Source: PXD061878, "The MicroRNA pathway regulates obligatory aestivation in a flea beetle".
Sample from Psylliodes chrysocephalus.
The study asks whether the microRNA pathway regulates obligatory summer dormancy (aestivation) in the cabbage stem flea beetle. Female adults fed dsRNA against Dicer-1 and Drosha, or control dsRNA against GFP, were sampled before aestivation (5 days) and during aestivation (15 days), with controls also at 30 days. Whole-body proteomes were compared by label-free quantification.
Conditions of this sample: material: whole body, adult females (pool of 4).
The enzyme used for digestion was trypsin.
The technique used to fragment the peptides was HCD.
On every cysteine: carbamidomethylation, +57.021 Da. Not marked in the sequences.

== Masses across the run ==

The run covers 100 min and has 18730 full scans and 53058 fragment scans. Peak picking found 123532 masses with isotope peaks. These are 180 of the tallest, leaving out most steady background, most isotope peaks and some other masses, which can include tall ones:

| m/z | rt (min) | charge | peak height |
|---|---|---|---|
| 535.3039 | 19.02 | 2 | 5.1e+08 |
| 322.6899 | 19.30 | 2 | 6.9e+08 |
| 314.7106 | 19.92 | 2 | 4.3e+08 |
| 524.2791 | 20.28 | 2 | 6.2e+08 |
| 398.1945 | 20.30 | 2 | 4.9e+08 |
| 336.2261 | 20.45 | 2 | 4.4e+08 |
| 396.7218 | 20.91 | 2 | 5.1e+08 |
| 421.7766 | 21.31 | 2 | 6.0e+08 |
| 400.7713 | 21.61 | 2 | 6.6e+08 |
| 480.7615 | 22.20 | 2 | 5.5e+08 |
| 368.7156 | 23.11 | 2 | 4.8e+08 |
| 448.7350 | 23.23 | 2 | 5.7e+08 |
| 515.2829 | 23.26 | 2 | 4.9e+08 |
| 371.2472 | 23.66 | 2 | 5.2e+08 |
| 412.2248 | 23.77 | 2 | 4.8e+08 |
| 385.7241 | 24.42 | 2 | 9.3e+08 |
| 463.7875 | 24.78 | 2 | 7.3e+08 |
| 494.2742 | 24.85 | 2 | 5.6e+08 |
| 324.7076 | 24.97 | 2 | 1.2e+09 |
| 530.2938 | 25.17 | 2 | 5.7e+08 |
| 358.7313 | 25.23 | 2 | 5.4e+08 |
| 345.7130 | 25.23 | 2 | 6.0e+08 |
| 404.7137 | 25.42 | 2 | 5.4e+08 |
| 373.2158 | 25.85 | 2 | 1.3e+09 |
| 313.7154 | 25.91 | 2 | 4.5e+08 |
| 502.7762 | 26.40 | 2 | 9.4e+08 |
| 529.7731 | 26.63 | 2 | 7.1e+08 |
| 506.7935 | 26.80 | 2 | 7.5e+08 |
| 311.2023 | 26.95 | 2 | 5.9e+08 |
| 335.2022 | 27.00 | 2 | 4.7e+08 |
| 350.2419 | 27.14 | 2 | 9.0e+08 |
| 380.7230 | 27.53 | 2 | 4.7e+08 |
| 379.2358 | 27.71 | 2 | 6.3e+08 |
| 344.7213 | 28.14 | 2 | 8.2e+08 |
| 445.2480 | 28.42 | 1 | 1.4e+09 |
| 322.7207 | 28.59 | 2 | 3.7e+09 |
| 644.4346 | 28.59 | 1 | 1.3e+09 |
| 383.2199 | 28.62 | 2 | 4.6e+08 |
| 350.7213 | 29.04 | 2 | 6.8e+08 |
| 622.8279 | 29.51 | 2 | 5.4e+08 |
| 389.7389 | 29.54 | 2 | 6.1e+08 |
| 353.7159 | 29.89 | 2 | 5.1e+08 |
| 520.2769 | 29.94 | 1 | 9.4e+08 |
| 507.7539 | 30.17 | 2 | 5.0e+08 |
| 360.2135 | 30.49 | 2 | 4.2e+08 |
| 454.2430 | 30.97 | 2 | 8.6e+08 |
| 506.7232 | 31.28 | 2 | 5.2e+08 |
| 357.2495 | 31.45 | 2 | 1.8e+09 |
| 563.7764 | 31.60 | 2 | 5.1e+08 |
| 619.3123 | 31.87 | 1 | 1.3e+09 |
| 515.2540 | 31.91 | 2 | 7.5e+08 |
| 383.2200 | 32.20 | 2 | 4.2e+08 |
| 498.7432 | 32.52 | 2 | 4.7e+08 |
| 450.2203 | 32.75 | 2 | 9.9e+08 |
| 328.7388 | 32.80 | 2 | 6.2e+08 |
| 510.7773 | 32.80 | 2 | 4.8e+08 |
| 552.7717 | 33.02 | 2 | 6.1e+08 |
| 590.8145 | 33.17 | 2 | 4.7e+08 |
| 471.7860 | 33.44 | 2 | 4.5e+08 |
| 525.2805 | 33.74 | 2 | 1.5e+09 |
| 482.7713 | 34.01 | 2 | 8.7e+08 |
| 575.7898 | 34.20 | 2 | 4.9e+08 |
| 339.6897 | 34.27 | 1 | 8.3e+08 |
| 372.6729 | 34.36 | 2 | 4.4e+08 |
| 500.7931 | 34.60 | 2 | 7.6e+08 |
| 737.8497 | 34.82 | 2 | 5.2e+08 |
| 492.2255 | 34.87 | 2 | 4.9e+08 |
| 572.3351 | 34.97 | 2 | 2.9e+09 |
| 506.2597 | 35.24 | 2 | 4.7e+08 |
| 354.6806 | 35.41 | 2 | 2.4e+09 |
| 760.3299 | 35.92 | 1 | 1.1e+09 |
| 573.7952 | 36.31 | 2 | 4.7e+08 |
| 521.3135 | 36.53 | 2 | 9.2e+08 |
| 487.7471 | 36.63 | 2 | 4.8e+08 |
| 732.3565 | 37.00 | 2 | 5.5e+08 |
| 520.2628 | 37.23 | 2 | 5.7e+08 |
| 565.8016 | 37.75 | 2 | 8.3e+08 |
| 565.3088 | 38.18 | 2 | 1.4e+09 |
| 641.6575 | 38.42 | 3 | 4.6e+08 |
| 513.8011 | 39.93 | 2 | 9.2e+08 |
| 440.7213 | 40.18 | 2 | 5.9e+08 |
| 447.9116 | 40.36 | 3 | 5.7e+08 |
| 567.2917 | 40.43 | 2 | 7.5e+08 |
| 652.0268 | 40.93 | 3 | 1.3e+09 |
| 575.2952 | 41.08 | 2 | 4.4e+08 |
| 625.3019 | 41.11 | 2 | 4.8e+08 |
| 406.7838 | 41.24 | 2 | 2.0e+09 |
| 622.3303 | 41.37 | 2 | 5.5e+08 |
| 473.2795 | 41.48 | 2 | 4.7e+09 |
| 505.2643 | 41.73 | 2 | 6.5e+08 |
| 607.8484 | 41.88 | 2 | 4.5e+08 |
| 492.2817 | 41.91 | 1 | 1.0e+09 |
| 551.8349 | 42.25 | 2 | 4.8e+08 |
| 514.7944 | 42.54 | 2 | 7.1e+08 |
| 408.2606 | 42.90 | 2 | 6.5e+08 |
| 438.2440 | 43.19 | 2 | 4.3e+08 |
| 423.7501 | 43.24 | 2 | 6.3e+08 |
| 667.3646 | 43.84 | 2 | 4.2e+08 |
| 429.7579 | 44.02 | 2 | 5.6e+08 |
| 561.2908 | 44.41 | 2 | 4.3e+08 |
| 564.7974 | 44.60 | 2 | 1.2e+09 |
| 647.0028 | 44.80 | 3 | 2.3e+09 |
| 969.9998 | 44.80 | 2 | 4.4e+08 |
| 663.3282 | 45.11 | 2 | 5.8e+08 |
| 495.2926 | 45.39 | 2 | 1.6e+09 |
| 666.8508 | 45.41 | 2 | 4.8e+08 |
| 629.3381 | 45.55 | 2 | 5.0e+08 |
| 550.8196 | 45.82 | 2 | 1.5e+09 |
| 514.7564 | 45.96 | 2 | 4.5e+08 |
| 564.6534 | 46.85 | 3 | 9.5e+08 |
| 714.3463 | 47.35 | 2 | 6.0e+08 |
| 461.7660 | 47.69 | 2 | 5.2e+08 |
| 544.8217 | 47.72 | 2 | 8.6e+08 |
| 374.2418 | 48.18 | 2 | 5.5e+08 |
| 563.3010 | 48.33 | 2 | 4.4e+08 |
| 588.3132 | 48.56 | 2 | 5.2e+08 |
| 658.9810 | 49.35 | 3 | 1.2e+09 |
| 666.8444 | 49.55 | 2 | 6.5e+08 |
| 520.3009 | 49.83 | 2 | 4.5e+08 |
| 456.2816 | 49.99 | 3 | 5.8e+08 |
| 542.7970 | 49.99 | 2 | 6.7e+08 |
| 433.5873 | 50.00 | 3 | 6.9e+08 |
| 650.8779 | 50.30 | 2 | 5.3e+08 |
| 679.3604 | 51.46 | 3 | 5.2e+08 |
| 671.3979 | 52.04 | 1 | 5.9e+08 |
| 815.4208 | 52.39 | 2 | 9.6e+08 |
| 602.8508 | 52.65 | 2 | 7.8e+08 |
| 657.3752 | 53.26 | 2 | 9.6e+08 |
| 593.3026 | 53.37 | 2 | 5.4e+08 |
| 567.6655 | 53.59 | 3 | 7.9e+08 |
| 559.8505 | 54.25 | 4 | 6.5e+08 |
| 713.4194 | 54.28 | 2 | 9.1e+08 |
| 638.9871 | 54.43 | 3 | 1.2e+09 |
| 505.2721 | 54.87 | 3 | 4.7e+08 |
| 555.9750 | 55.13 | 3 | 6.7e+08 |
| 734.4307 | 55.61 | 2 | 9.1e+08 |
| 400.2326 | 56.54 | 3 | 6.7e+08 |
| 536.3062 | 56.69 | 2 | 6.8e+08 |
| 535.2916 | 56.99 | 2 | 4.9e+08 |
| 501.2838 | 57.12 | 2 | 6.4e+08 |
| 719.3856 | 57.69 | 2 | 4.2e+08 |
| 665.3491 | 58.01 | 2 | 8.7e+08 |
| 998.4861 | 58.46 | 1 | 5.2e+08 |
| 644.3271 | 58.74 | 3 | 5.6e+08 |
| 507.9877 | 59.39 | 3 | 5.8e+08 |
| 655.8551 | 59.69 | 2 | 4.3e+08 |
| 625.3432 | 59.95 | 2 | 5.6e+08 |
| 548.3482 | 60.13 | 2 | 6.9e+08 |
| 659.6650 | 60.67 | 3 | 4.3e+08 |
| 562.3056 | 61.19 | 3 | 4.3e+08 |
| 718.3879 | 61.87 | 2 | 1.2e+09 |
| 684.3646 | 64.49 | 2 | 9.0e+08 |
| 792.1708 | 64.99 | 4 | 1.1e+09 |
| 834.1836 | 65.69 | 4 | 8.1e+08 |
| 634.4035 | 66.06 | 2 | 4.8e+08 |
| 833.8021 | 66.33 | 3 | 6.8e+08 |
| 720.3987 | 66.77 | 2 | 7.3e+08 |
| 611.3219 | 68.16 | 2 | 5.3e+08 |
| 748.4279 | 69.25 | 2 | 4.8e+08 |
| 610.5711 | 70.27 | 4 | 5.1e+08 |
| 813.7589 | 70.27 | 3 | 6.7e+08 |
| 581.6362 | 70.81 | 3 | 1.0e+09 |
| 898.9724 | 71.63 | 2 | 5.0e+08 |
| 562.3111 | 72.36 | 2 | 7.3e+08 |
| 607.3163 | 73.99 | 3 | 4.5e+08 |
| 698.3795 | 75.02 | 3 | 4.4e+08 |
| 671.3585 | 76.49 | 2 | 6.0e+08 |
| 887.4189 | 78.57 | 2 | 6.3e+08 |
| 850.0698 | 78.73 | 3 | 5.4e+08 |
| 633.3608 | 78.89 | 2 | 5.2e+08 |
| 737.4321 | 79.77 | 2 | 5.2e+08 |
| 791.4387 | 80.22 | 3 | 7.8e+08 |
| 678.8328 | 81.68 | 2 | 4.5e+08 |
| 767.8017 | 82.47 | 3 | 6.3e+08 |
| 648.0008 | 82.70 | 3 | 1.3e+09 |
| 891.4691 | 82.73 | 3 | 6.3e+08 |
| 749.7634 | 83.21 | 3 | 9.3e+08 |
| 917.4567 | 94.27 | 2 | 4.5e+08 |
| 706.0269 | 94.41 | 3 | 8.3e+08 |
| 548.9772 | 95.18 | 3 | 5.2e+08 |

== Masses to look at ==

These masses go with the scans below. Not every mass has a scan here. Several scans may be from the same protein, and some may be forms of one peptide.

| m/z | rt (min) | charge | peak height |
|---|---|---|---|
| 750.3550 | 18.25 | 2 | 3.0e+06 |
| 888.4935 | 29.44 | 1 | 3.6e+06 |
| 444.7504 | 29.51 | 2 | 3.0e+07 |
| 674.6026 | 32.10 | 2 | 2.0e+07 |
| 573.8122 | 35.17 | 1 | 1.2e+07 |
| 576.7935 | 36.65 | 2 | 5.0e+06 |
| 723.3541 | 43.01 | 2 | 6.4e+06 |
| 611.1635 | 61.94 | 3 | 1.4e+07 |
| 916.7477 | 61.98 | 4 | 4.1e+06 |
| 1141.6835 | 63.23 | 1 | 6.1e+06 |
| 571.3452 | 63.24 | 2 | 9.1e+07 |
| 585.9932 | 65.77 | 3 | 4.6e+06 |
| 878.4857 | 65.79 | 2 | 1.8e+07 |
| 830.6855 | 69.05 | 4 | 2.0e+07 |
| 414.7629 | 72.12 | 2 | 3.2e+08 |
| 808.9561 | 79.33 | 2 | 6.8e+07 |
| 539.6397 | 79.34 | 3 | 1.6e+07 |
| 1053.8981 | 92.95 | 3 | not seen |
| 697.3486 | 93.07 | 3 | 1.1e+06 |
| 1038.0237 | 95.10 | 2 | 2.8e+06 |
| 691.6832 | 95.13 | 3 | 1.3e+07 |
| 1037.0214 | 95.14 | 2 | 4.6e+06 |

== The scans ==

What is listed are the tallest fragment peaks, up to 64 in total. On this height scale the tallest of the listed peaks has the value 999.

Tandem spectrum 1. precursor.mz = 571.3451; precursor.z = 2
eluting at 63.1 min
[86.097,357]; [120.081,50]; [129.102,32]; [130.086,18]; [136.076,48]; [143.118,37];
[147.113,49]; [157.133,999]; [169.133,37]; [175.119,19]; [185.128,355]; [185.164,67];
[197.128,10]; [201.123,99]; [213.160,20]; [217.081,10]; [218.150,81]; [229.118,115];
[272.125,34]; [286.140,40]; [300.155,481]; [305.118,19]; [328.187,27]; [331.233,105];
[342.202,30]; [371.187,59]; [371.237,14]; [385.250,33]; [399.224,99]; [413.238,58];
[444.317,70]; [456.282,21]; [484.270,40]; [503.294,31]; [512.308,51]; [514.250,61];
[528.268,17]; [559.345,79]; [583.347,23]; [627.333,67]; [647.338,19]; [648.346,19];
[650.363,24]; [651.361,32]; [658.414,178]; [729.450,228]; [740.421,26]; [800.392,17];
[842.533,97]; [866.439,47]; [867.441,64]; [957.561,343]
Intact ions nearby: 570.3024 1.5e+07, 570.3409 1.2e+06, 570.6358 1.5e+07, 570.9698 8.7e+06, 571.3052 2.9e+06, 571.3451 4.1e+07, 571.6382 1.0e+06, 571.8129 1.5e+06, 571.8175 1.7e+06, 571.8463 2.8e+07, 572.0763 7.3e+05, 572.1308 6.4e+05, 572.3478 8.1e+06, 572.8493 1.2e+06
Fragment annotation:
  147.113 y1 +K
  218.150 y2 +A
  331.233 y3 +I
  444.317 y4 +I
  559.345 y5 +D
  213.160 b2 +LV
  512.308 b5 +VEA
  583.347 b6 +A
  129.102 y1-H2O
  130.086 y1-NH3
  201.123 y2-NH3
  185.164 a2
  272.125 EAA internal
  300.155 VEA internal
  328.187 VVE internal
  342.202 DII internal
  399.224 VVEA internal
  413.238 ADII internal
  86.097 imm. L/I
Proposed peptide: LVVEAADIIAK - very high, 99%

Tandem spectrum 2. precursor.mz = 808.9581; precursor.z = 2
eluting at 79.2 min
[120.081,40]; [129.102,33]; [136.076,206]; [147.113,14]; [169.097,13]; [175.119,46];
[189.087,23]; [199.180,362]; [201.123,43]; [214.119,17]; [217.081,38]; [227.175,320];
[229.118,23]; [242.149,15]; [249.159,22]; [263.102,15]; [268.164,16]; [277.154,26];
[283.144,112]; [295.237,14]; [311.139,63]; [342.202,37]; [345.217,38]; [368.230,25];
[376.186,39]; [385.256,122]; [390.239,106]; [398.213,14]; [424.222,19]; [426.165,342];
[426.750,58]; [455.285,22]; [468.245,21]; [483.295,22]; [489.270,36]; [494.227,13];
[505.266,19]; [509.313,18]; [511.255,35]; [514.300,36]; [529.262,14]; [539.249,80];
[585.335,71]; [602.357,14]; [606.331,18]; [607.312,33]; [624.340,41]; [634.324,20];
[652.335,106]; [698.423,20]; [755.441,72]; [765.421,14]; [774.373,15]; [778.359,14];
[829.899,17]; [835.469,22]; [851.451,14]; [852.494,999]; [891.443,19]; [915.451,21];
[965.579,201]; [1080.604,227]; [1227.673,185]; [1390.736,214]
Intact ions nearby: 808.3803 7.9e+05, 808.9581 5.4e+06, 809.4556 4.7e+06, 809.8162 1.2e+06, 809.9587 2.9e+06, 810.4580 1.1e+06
Fragment annotation:
  175.119 y1 +R
  385.256 y3 +PI
  514.300 y4 +E
  585.335 y5 +A
  698.423 y6 +L
  755.441 y7 +G
  852.494 y8 +P
  426.750 y8++
  965.579 y9 +L
  483.295 y9++
  1080.604 y10 +D
  1227.673 y11 +F
  1390.736 y12 +Y
  227.175 b2 +LI
  390.239 b3 +Y
  652.335 b5 +FD
  765.421 b6 +L
  368.230 y3-NH3
  835.469 y8-NH3
  634.324 b5-H2O
  199.180 a2
  624.340 a5
  201.123 DL-CO internal
  229.118 DL internal
  242.149 GLA internal
  249.159 IY-CO internal
  263.102 FD internal
  268.164 LPG internal
  277.154 IY internal
  283.144 YF-CO internal
  311.139 YF internal
  376.186 FDL internal
  424.222 IYF internal
  426.165 YFD internal
  468.245 PGLAE internal
  539.249 IYFD internal
  120.081 imm. F
  136.076 imm. Y
Proposed peptide: LIYFDLPGLAEPIR - very high, 99%

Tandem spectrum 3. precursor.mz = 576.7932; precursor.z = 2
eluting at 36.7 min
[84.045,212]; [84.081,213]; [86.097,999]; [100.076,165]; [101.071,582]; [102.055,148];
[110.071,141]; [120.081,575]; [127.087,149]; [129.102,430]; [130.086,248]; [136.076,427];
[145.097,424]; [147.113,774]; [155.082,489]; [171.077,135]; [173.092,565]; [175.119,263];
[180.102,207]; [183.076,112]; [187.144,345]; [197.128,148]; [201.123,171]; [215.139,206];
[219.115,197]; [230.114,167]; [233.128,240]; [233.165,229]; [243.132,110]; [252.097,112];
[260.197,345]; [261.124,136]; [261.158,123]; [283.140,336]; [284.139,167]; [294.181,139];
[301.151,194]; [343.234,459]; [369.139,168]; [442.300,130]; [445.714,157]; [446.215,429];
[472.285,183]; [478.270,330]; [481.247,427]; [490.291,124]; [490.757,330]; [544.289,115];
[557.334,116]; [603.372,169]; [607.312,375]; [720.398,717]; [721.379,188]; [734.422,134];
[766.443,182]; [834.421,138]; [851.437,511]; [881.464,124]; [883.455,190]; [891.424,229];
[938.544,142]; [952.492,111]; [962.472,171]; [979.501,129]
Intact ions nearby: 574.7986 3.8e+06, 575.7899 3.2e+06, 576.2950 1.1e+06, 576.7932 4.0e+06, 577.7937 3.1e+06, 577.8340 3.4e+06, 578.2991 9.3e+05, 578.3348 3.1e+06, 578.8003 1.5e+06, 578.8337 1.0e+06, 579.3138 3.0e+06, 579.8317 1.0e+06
Fragment annotation:
  147.113 y1 +K
  260.197 y2 +I
  490.291 y4 +ET
  603.372 y5 +L
  766.443 y6 +Y
  881.464 y7 +D
  952.492 y8 +A
  129.102 y1-H2O
  130.086 y1-NH3
  343.234 y3-H2O
  472.285 y4-H2O
  183.076 b2-H2O
  369.139 b4-H2O
  102.055 a1
  173.092 a2
  84.045 imm. E-H2O
  84.081 imm. K-NH3
  86.097 imm. L/I
  136.076 imm. Y
Proposed peptide: EAADYLETIK - very high, 99%
Further peaks fit a co-eluting peptide: DGPYYDVPVK [z=2] - y4 442.300, y5 557.334, y6 720.398, y7 883.455

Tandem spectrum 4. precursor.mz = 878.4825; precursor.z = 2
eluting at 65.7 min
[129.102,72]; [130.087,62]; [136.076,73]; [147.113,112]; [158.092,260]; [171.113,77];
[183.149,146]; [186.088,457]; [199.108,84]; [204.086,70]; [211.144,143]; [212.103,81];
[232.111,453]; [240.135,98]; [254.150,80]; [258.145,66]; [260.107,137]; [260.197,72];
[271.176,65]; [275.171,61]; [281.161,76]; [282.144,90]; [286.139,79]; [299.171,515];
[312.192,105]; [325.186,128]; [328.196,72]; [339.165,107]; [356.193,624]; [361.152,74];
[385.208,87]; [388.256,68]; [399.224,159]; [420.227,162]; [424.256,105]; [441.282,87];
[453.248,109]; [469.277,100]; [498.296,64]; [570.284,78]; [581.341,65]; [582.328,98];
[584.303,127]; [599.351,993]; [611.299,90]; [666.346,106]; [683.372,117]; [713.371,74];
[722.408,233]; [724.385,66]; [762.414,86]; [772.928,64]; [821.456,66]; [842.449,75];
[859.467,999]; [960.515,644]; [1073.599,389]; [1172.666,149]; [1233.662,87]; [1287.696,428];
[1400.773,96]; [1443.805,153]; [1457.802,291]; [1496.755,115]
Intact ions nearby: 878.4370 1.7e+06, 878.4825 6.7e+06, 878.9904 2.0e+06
Fragment annotation:
  147.113 y1 +K
  275.171 y2 +Q
  388.256 y3 +L
  599.351 y5 +PN
  762.414 y6 +Y
  859.467 y7 +P
  960.515 y8 +T
  1073.599 y9 +L
  1172.666 y10 +V
  1287.696 y11 +D
  1400.773 y12 +I
  1457.802 y13 +G
  186.088 b2 +NA
  299.171 b3 +L
  356.193 b4 +G
  469.277 b5 +I
  584.303 b6 +D
  683.372 b7 +V
  129.102 y1-H2O
  130.087 y1-NH3
  258.145 y2-NH3
  582.328 y5-NH3
  281.161 b3-H2O
  282.144 b3-NH3
  339.165 b4-NH3
  666.346 b7-NH3
  158.092 a2
  271.176 a3
  328.196 a4
  441.282 a5
  171.113 LG internal
  199.108 TP internal
  212.103 PN internal
  286.139 GID internal
  312.192 LTP internal
  325.186 PNL internal
  385.208 GIDV internal
  399.224 LGID internal
  453.248 PNLQ internal
  136.076 imm. Y
Proposed peptide: NALGIDVLTPYPNLQK - very high, 99%

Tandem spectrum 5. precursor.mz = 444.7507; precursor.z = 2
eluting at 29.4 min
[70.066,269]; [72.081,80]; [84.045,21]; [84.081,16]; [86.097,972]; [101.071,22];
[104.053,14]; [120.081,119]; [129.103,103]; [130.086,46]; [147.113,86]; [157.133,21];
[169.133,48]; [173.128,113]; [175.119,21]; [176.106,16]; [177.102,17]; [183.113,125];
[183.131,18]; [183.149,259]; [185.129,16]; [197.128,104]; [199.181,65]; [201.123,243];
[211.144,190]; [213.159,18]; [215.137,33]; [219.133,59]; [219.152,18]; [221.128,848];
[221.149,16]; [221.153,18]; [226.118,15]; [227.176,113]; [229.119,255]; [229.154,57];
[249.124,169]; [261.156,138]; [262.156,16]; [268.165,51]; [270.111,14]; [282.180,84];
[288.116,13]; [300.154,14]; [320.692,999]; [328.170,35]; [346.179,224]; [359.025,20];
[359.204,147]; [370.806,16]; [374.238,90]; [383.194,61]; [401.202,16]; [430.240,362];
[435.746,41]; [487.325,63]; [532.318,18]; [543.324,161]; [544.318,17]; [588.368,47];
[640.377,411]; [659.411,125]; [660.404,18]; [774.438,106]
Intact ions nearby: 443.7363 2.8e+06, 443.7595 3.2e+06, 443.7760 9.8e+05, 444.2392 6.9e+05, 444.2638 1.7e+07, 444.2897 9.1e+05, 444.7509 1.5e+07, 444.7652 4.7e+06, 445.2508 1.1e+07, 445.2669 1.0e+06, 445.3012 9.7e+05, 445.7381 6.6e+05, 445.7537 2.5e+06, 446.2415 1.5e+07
Fragment annotation:
  175.119 y1 +R
  359.204 y3 +PS
  430.240 y4 +A
  543.324 y5 +L
  640.377 y6 +P
  320.692 y6++
  249.124 b2 +TF
  346.179 b3 +P
  221.128 a2
  435.746 parent-H2O++
  157.133 LA-CO internal
  183.149 PL-CO internal
  185.129 LA internal
  211.144 PL internal
  282.180 PLA internal
  70.066 imm. P
  86.097 imm. L/I
  120.081 imm. F
Proposed peptide: TFPLAPSR - very high, 99%

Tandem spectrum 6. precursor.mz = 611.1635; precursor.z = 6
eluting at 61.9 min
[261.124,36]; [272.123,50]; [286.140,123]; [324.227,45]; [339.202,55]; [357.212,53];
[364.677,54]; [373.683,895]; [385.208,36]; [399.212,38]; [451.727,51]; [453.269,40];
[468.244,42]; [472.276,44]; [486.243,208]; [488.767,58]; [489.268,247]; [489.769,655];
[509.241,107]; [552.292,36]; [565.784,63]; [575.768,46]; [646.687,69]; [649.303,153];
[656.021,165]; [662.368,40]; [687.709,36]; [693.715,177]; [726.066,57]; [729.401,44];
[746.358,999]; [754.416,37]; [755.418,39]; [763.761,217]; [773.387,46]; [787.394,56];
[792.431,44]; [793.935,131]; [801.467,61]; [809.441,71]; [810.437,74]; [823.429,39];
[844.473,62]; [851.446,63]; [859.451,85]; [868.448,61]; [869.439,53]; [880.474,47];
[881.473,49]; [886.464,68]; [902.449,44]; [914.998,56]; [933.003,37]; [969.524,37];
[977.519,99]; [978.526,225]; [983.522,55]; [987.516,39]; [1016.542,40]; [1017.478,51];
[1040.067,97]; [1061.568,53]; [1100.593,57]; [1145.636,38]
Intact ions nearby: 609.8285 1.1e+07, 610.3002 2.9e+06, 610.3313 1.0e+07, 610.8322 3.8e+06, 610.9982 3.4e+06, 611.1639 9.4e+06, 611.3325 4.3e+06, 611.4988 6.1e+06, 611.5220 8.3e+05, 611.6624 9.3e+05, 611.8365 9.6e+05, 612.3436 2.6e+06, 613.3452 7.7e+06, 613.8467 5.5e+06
Fragment annotation:
  399.212 y3 +HSR
  486.243 y4 +S
  649.303 y5 +Y
  746.358 y6 +P
  373.683 y6++
  902.449 y8 +GV
  451.727 y8++
  1017.478 y9 +D
  509.241 y9++
  565.784 y10++ +I
  472.276 b4
  787.394 b6 +EW
  886.464 b7 +V
  987.516 b8 +T
  1100.593 b9 +L
  914.998 b16++
  983.522 b17++ +H
  656.021 b17+++
  1040.067 b18++ +L
  693.715 b18+++
  726.066 b19+++ +P
  763.761 b20+++ +I
  844.473 b22+++ +LE
  364.677 y6-H2O++
  868.448 b7-H2O
  869.439 b7-NH3
  755.418 b13-H2O++
  261.124 PY internal
  272.123 DGV internal
  286.140 IDG internal
  324.227 LPI internal
  385.208 IDGV internal
  453.269 PILE internal
  552.292 PFGHL internal
Proposed peptide: ITKEEWVTLKPTTPFGHLPILEIDGVPYSHSR isolated at M+1 - very high, 99%

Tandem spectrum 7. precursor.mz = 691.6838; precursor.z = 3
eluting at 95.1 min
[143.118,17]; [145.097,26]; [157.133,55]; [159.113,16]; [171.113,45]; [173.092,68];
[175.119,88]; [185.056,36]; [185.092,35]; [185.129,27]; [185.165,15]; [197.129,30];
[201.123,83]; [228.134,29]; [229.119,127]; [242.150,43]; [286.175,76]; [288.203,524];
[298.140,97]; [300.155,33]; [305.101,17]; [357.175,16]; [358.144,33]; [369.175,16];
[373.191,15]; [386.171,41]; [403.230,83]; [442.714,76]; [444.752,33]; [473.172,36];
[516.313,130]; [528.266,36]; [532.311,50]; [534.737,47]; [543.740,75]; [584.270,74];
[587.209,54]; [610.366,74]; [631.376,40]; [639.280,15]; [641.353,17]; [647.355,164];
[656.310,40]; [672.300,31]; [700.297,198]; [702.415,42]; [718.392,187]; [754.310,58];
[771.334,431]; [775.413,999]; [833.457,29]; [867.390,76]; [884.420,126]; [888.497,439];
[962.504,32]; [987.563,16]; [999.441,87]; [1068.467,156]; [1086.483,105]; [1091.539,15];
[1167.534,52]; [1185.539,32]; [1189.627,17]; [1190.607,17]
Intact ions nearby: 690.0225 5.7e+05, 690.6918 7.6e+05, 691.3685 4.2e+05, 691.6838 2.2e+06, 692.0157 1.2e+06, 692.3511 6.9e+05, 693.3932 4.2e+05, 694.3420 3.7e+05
Fragment annotation:
  175.119 y1 +R
  288.203 y2 +I
  403.230 y3 +D
  516.313 y4 +L
  647.355 y5 +M
  718.392 y6 +A
  775.413 y7 +G
  888.497 y8 +L
  444.752 y8++
  987.563 y9 +V
  1189.627 y11 +DS
  473.172 b4
  587.209 b5 +N
  700.297 b6 +L
  771.334 b7 +A
  884.420 b8 +I
  999.441 b9 +D
  1086.483 b10 +S
  1185.539 b11 +V
  754.310 b7-NH3
  867.390 b8-NH3
  1068.467 b10-H2O
  1167.534 b11-H2O
  185.092 a2
  672.300 a6
  143.118 LG-CO internal
  157.133 LA-CO internal
  171.113 LG internal
  185.129 LA internal
  201.123 ID-CO internal
  228.134 NL internal
  229.119 ID internal
  242.150 LGA internal
  300.155 AID internal
  357.175 ENL internal
  358.144 PME internal
  373.191 LGAM internal
  656.310 PMENLA internal
Proposed peptide: DPMENLAIDSVLGAMLDIR - very high, 98%

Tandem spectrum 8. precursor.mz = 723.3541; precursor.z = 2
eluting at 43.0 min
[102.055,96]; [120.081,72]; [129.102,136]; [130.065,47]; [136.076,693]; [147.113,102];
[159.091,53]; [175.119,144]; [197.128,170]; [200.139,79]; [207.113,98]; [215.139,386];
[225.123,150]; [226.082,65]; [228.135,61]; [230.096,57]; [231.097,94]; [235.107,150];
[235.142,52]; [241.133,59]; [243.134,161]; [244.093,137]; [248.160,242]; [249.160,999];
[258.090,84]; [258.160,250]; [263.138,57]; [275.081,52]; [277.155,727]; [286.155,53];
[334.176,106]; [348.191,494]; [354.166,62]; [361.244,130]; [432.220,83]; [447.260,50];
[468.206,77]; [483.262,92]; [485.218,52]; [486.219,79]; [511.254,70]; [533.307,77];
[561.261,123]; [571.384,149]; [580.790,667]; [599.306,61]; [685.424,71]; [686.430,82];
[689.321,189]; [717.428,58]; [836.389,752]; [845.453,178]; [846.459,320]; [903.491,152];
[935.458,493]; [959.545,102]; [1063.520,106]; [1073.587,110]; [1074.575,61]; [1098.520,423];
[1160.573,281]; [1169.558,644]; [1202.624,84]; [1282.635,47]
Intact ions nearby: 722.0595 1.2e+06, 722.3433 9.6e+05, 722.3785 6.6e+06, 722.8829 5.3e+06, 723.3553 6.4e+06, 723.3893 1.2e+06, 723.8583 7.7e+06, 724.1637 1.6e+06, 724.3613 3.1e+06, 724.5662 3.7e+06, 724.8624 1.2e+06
Fragment annotation:
  175.119 y1 +R
  432.220 y3 +QE
  561.261 y4 +E
  689.321 y5 +Q
  836.389 y6 +F
  935.458 y7 +V
  1098.520 y8 +Y
  1169.558 y9 +A
  1282.635 y10 +L
  277.155 b2 +YL
  348.191 b3 +A
  511.254 b4 +Y
  249.160 a2
  483.262 a4
  207.113 AY-CO internal
  235.107 AY internal
  235.142 YV-CO internal
  263.138 YV internal
  334.176 AYV internal
  447.260 LAYV internal
  102.055 imm. E
  120.081 imm. F
  136.076 imm. Y
Proposed peptide: YLAYVFQEQER - very high, 99%
Further peaks fit a co-eluting peptide: ELENICNPIITK [z=2] - y1 147.113, b2 243.134, y2 248.160, y3 361.244, b4 486.219, y5 571.384, b5 599.306, y6 685.424, y7 845.453

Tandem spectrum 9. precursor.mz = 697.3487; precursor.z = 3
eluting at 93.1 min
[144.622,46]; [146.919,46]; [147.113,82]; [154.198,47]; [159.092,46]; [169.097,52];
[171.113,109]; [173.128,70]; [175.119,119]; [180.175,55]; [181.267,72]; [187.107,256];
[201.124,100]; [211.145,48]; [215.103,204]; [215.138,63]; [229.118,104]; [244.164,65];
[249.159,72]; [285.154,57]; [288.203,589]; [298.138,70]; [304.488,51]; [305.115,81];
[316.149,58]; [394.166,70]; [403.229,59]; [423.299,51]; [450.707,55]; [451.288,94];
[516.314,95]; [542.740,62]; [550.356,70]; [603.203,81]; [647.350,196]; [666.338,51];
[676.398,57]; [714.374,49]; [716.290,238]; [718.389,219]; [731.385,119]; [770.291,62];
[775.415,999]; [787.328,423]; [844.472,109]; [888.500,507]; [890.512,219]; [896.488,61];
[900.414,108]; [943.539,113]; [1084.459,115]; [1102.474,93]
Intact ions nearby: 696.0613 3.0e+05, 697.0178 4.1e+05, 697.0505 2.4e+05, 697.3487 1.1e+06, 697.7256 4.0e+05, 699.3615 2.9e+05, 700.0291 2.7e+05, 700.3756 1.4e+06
Fragment annotation:
  175.119 y1 +R
  288.203 y2 +I
  403.229 y3 +D
  516.314 y4 +L
  647.350 y5 +M
  718.389 y6 +A
  775.415 y7 +G
  888.500 y8 +L
  603.203 b5
  716.290 b6 +L
  787.328 b7 +A
  900.414 b8 +I
  1102.474 b10 +DS
  770.291 b7-NH3
  1084.459 b10-H2O
  169.097 SV-H2O internal
  171.113 LG internal
  187.107 SV internal
  201.124 ID-CO internal
  229.118 ID internal
  298.138 IDS-H2O internal
  316.149 IDS internal
Proposed peptide: DPM[+15.9949]ENLAIDSVLGAMLDIR isolated at M+1 - very high, 98%

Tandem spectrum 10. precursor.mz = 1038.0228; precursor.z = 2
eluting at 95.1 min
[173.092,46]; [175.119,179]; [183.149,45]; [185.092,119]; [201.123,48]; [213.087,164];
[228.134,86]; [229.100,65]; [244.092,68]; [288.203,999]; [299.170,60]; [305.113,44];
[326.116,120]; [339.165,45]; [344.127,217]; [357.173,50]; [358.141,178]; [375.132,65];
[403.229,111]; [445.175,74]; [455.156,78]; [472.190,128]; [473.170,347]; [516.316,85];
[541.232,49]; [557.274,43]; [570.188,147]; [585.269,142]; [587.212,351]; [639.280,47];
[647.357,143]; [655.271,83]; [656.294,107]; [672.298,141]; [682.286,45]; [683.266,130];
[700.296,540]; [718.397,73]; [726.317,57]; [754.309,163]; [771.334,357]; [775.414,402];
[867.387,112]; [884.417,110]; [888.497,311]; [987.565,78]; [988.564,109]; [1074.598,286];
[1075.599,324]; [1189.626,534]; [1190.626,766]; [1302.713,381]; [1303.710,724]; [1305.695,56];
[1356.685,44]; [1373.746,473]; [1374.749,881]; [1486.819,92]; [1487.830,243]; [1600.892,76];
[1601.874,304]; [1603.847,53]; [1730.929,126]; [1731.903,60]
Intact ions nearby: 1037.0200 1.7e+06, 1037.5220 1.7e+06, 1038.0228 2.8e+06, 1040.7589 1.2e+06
Fragment annotation:
  175.119 y1 +R
  288.203 y2 +I
  403.229 y3 +D
  516.316 y4 +L
  647.357 y5 +M
  718.397 y6 +A
  775.414 y7 +G
  888.497 y8 +L
  987.565 y9 +V
  1074.598 y10 +S
  1189.626 y11 +D
  1302.713 y12 +I
  1373.746 y13 +A
  1486.819 y14 +L
  213.087 b2 +DP
  344.127 b3 +M
  473.170 b4 +E
  587.212 b5 +N
  700.296 b6 +L
  771.334 b7 +A
  884.417 b8 +I
  326.116 b3-H2O
  455.156 b4-H2O
  570.188 b5-NH3
  682.286 b6-H2O
  683.266 b6-NH3
  754.309 b7-NH3
  867.387 b8-NH3
  185.092 a2
  445.175 a4
  672.298 a6
  228.134 NL internal
  229.100 PM internal
  244.092 EN internal
  299.170 NLA internal
  358.141 PME internal
  375.132 MEN internal
  472.190 PMEN internal
  585.269 PMENL internal
  988.564 y9 isotope
  1075.599 y10 isotope
  1190.626 y11 isotope
  1303.710 y12 isotope
  1374.749 y13 isotope
  1487.830 y14 isotope
Proposed peptide: DPMENLAIDSVLGAMLDIR isolated at M+2 - very high, 99%

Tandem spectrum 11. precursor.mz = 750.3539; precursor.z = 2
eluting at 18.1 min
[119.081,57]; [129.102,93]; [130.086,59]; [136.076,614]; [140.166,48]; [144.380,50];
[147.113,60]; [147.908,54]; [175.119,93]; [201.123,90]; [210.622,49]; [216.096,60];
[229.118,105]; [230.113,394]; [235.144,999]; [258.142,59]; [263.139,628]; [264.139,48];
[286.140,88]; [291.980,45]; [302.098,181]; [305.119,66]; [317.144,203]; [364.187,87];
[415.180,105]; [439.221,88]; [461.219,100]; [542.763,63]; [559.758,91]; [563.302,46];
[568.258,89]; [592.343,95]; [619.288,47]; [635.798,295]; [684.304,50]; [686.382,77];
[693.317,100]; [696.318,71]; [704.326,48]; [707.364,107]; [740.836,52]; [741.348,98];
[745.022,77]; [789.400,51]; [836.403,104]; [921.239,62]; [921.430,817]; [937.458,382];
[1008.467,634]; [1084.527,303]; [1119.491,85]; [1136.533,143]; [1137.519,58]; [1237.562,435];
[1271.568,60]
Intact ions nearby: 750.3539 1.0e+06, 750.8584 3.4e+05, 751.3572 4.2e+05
Fragment annotation:
  147.113 y1 +K
  439.221 y3 +YE
  568.258 y4 +E
  696.318 y5 +Q
  921.430 y7 +PQ
  461.219 y7++
  1008.467 y8 +S
  1136.533 y9 +Q
  1237.562 y10 +T
  619.288 y10++
  263.139 b2 +YV
  364.187 b3 +T
  129.102 y1-H2O
  130.086 y1-NH3
  258.142 y2-H2O
  1119.491 y9-NH3
  559.758 y9-H2O++
  235.144 a2
  741.348 parent-H2O++
  201.123 VT internal
  216.096 QS internal
  230.113 TQ internal
  317.144 TQS internal
  136.076 imm. Y
Proposed peptide: YVTQSPQQEYEK - very high, 99%

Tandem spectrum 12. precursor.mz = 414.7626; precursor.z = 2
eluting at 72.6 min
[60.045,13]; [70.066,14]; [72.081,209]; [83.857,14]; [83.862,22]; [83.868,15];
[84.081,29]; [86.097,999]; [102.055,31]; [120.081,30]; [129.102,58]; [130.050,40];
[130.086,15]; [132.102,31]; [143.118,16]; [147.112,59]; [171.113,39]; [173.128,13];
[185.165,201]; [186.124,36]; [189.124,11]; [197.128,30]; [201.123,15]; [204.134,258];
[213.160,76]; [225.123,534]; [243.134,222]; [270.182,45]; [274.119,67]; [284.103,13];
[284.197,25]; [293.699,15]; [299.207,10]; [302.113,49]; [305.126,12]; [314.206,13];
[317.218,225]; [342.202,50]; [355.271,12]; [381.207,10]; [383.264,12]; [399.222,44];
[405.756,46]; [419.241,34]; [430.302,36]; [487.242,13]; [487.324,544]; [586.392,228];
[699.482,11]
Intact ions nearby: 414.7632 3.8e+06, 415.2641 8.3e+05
Fragment annotation:
  147.112 y1 +K
  204.134 y2 +G
  317.218 y3 +L
  430.302 y4 +I
  487.324 y5 +G
  586.392 y6 +V
  293.699 y6++
  699.482 y7 +L
  130.050 b1 +[+42.0106]-S
  243.134 b2 +L
  342.202 b3 +V
  399.222 b4 +G
  129.102 y1-H2O
  130.086 y1-NH3
  186.124 y2-H2O
  299.207 y3-H2O
  225.123 b2-H2O
  102.055 a1
  314.206 a3
  405.756 parent-H2O++
  143.118 GI-CO internal
  171.113 GI internal
  185.165 LV-CO internal
  213.160 LV internal
  270.182 LVG internal
  284.197 GIL internal
  383.264 LVGI internal
  60.045 imm. S
  72.081 imm. V
  84.081 imm. K-NH3
  86.097 imm. L/I
Proposed peptide: [+42.0106]-SLVGILGK - low, 50%; else [+42.0106]-SIVGLIGK - low, 50%
The I/L forms fit the peaks equally well.

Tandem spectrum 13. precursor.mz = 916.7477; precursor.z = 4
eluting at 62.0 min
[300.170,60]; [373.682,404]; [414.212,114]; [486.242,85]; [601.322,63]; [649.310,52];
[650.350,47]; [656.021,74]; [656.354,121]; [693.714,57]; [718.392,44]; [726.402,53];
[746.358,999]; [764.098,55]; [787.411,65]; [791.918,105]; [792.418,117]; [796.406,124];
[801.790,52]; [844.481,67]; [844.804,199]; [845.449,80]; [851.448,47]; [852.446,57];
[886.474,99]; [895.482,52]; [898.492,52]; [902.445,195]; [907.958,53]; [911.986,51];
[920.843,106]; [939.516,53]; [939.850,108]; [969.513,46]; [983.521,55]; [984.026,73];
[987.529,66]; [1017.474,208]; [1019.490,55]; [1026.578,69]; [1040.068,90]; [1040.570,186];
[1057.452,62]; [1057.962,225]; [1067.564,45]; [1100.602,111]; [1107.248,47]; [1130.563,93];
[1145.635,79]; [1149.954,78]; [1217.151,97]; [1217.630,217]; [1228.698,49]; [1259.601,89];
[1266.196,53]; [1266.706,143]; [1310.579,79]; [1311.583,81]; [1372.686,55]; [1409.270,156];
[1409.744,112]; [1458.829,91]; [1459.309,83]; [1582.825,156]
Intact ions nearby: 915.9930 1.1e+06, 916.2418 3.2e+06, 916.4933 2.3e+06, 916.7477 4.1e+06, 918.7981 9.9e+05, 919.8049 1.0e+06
Fragment annotation:
  486.242 y4
  649.310 y5 +Y
  746.358 y6 +P
  373.682 y6++
  902.445 y8 +GV
  1017.474 y9 +D
  1130.563 y10 +I
  1259.601 y11 +E
  1372.686 y12 +L
  1582.825 y14 +PI
  791.918 y14++
  1067.564 y19++
  1217.151 y22++ +PTT
  601.322 b5
  787.411 b6 +W
  886.474 b7 +V
  987.529 b8 +T
  1100.602 b9 +L
  1228.698 b10 +K
  983.521 b17++
  656.021 b17+++
  1040.068 b18++ +L
  693.714 b18+++
  1266.196 b22++
  844.481 b22+++
  939.516 b25+++ +IDG
  414.212 y7-H2O++
  969.513 b8-H2O
  1409.744 b12-NH3
  656.354 b17+++ isotope
  792.418 y14++ isotope
  939.850 b25+++ isotope
  984.026 b17++ isotope
  1040.570 b18++ isotope
  1266.706 b22++ isotope
Proposed peptide: ITKEEWVTLKPTTPFGHLPILEIDGVPYSHSR isolated at M+3 - very high, 99%

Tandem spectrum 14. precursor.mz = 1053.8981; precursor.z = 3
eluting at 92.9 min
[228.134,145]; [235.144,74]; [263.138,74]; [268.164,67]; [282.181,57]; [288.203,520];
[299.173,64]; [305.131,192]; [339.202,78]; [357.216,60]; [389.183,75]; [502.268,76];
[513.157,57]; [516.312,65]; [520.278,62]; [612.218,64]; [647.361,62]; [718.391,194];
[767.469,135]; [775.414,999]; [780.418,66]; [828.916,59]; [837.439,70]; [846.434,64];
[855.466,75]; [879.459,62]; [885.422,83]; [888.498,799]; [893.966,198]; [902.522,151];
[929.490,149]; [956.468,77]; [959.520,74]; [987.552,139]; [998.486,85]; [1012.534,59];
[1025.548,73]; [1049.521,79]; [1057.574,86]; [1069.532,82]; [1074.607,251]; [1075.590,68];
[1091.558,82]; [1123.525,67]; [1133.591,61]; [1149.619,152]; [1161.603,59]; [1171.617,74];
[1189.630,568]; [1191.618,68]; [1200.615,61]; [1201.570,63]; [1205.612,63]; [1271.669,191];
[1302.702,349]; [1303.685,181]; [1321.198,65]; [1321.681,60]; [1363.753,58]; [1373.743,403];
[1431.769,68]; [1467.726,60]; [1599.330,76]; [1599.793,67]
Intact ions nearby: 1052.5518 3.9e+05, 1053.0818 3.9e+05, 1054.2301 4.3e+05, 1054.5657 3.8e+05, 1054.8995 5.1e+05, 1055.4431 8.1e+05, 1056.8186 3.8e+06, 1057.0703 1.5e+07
Against scan 7, this peptide measures about 1086.64 Da heavier. Recurring here: that scan's y2, y4, y5, y6, y7, y8, y9 and y11.
Fragment annotation:
  288.203 y2 +IR
  516.312 y4 +LD
  647.361 y5 +M
  718.391 y6 +A
  775.414 y7 +G
  888.498 y8 +L
  987.552 y9 +V
  1074.607 y10 +S
  1189.630 y11 +D
  1302.702 y12 +I
  1373.743 y13 +A
  263.138 b2 +YV
  520.278 b5 +GSI
  902.522 b9
  780.418 b15++
  837.439 b16++ +N
  893.966 b17++ +L
  929.490 b18++ +A
  1057.574 y10-NH3
  1171.617 y11-H2O
  389.183 b4-H2O
  502.268 b5-H2O
  828.916 b16-NH3++
  235.144 a2
  228.134 NL internal
  299.173 NLA internal
  357.216 VGSI internal
Proposed peptide: YVGSIVGLIGKDPMENLAIDSVLGAMLDIR - very high, 99%

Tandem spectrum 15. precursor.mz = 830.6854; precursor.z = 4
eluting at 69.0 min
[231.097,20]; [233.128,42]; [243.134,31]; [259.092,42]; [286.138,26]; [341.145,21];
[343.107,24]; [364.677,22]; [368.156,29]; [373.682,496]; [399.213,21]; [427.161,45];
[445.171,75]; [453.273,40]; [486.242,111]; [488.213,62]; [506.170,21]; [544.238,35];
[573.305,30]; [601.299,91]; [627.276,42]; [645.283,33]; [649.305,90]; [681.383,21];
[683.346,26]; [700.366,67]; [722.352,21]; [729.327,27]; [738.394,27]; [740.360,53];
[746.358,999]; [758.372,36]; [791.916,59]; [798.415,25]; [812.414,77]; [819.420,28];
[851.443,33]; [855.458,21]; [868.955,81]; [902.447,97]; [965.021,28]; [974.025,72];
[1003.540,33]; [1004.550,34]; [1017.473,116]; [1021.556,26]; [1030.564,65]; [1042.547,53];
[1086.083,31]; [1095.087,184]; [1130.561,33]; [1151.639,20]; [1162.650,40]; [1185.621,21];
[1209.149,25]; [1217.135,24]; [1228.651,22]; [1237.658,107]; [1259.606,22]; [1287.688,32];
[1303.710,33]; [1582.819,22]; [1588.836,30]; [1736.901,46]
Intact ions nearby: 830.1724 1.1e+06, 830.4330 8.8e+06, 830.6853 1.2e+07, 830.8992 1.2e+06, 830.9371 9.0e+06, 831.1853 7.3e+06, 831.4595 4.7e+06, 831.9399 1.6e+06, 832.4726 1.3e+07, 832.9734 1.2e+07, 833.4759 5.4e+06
Fragment annotation:
  399.213 y3 +HSR
  486.242 y4 +S
  649.305 y5 +Y
  746.358 y6 +P
  373.682 y6++
  902.447 y8 +GV
  1017.473 y9 +D
  1130.561 y10 +I
  1259.606 y11 +E
  1582.819 y14 +PIL
  791.916 y14++
  1217.135 y22++
  259.092 b2 +EE
  445.171 b3 +W
  544.238 b4 +V
  645.283 b5 +T
  758.372 b6 +L
  1185.621 b10
  812.414 b14++
  1736.901 b15 +L
  868.955 b15++
  974.025 b17++ +PI
  1030.564 b18++ +L
  1095.087 b19++ +E
  1151.639 b20++ +I
  1209.149 b21++ +D
  1237.658 b22++ +G
  729.327 y6-NH3
  364.677 y6-H2O++
  427.161 b3-H2O
  627.276 b5-H2O
  740.360 b6-H2O
  965.021 b17-H2O++
  1021.556 b18-H2O++
  1086.083 b19-H2O++
  1228.651 b22-H2O++
  231.097 a2
  243.134 LE internal
  286.138 IDG internal
  453.273 PILE internal
  601.299 PTTPFG internal
  681.383 PILEID internal
Proposed peptide: EEWVTLKPTTPFGHLPILEIDGVPYSHSR isolated at M+1 - very high, 99%

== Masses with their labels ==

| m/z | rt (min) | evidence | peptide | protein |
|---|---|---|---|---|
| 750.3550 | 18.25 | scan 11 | YVTQSPQQEYEK | NADH dehydrogenase [ubiquinone] 1 beta subcomplex subunit 5, mitochondrial (A0A9P0D599) |
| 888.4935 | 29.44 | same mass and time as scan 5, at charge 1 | TFPLAPSR | NADH dehydrogenase [ubiquinone] 1 beta subcomplex subunit 5, mitochondrial (A0A9P0D599) |
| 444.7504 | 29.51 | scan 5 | TFPLAPSR | NADH dehydrogenase [ubiquinone] 1 beta subcomplex subunit 5, mitochondrial (A0A9P0D599) |
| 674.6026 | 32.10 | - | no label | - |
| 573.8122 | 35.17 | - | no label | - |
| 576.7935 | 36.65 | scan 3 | EAADYLETIK | NADH dehydrogenase [ubiquinone] 1 beta subcomplex subunit 5, mitochondrial (A0A9P0D599) |
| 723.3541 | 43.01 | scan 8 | YLAYVFQEQER | NADH dehydrogenase [ubiquinone] 1 beta subcomplex subunit 5, mitochondrial (A0A9P0D599) |
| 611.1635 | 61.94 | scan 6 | ITKEEWVTLKPTTPFGHLPILEIDGVPYSHSR isolated at M+1 | glutathione transferase (A0A9P0CIJ5) |
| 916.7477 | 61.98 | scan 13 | ITKEEWVTLKPTTPFGHLPILEIDGVPYSHSR isolated at M+3 | glutathione transferase (A0A9P0CIJ5) |
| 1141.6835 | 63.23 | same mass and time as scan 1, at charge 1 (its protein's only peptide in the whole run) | LVVEAADIIAK | Uncharacterized protein (A0A9P0CFA8) (rests on one peptide) |
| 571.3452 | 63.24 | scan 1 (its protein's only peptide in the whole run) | LVVEAADIIAK | Uncharacterized protein (A0A9P0CFA8) (rests on one peptide) |
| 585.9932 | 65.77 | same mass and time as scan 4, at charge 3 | NALGIDVLTPYPNLQK | glutathione transferase (A0A9P0CIJ5) |
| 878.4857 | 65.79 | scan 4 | NALGIDVLTPYPNLQK | glutathione transferase (A0A9P0CIJ5) |
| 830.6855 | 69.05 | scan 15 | EEWVTLKPTTPFGHLPILEIDGVPYSHSR isolated at M+1 | glutathione transferase (A0A9P0CIJ5) |
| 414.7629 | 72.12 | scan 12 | [+42.0106]-SLVGILGK (I or L uncertain) | glutathione transferase (A0A9P0CIJ5) |
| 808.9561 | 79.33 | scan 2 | LIYFDLPGLAEPIR | glutathione transferase (A0A9P0CIJ5) |
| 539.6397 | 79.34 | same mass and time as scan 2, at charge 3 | LIYFDLPGLAEPIR | glutathione transferase (A0A9P0CIJ5) |
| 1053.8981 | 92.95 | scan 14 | YVGSIVGLIGKDPMENLAIDSVLGAMLDIR | glutathione transferase (A0A9P0CIJ5) |
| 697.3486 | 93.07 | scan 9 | DPM[+15.9949]ENLAIDSVLGAMLDIR isolated at M+1 | glutathione transferase (A0A9P0CIJ5) |
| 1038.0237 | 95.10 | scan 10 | DPMENLAIDSVLGAMLDIR isolated at M+2 | glutathione transferase (A0A9P0CIJ5) |
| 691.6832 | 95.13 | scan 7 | DPMENLAIDSVLGAMLDIR | glutathione transferase (A0A9P0CIJ5) |
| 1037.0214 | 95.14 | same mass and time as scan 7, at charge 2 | DPMENLAIDSVLGAMLDIR | glutathione transferase (A0A9P0CIJ5) |

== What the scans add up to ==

- Scans 2, 4, 6, 7, 9, 10, 12, 13, 14 and 15: 7 peptides of glutathione transferase (PSYICH_LOCUS2825, A0A9P0CIJ5). These scans cover residues 6-19, 34-65, 70-99 and 164-179 of its 212 residues.
- Scans 3, 5, 8 and 11: 4 peptides of NADH dehydrogenase [ubiquinone] 1 beta subcomplex subunit 5, mitochondrial (PSYICH_LOCUS14134, A0A9P0D599). These scans cover residues 32-39, 102-124 and 162-171 of its 173 residues.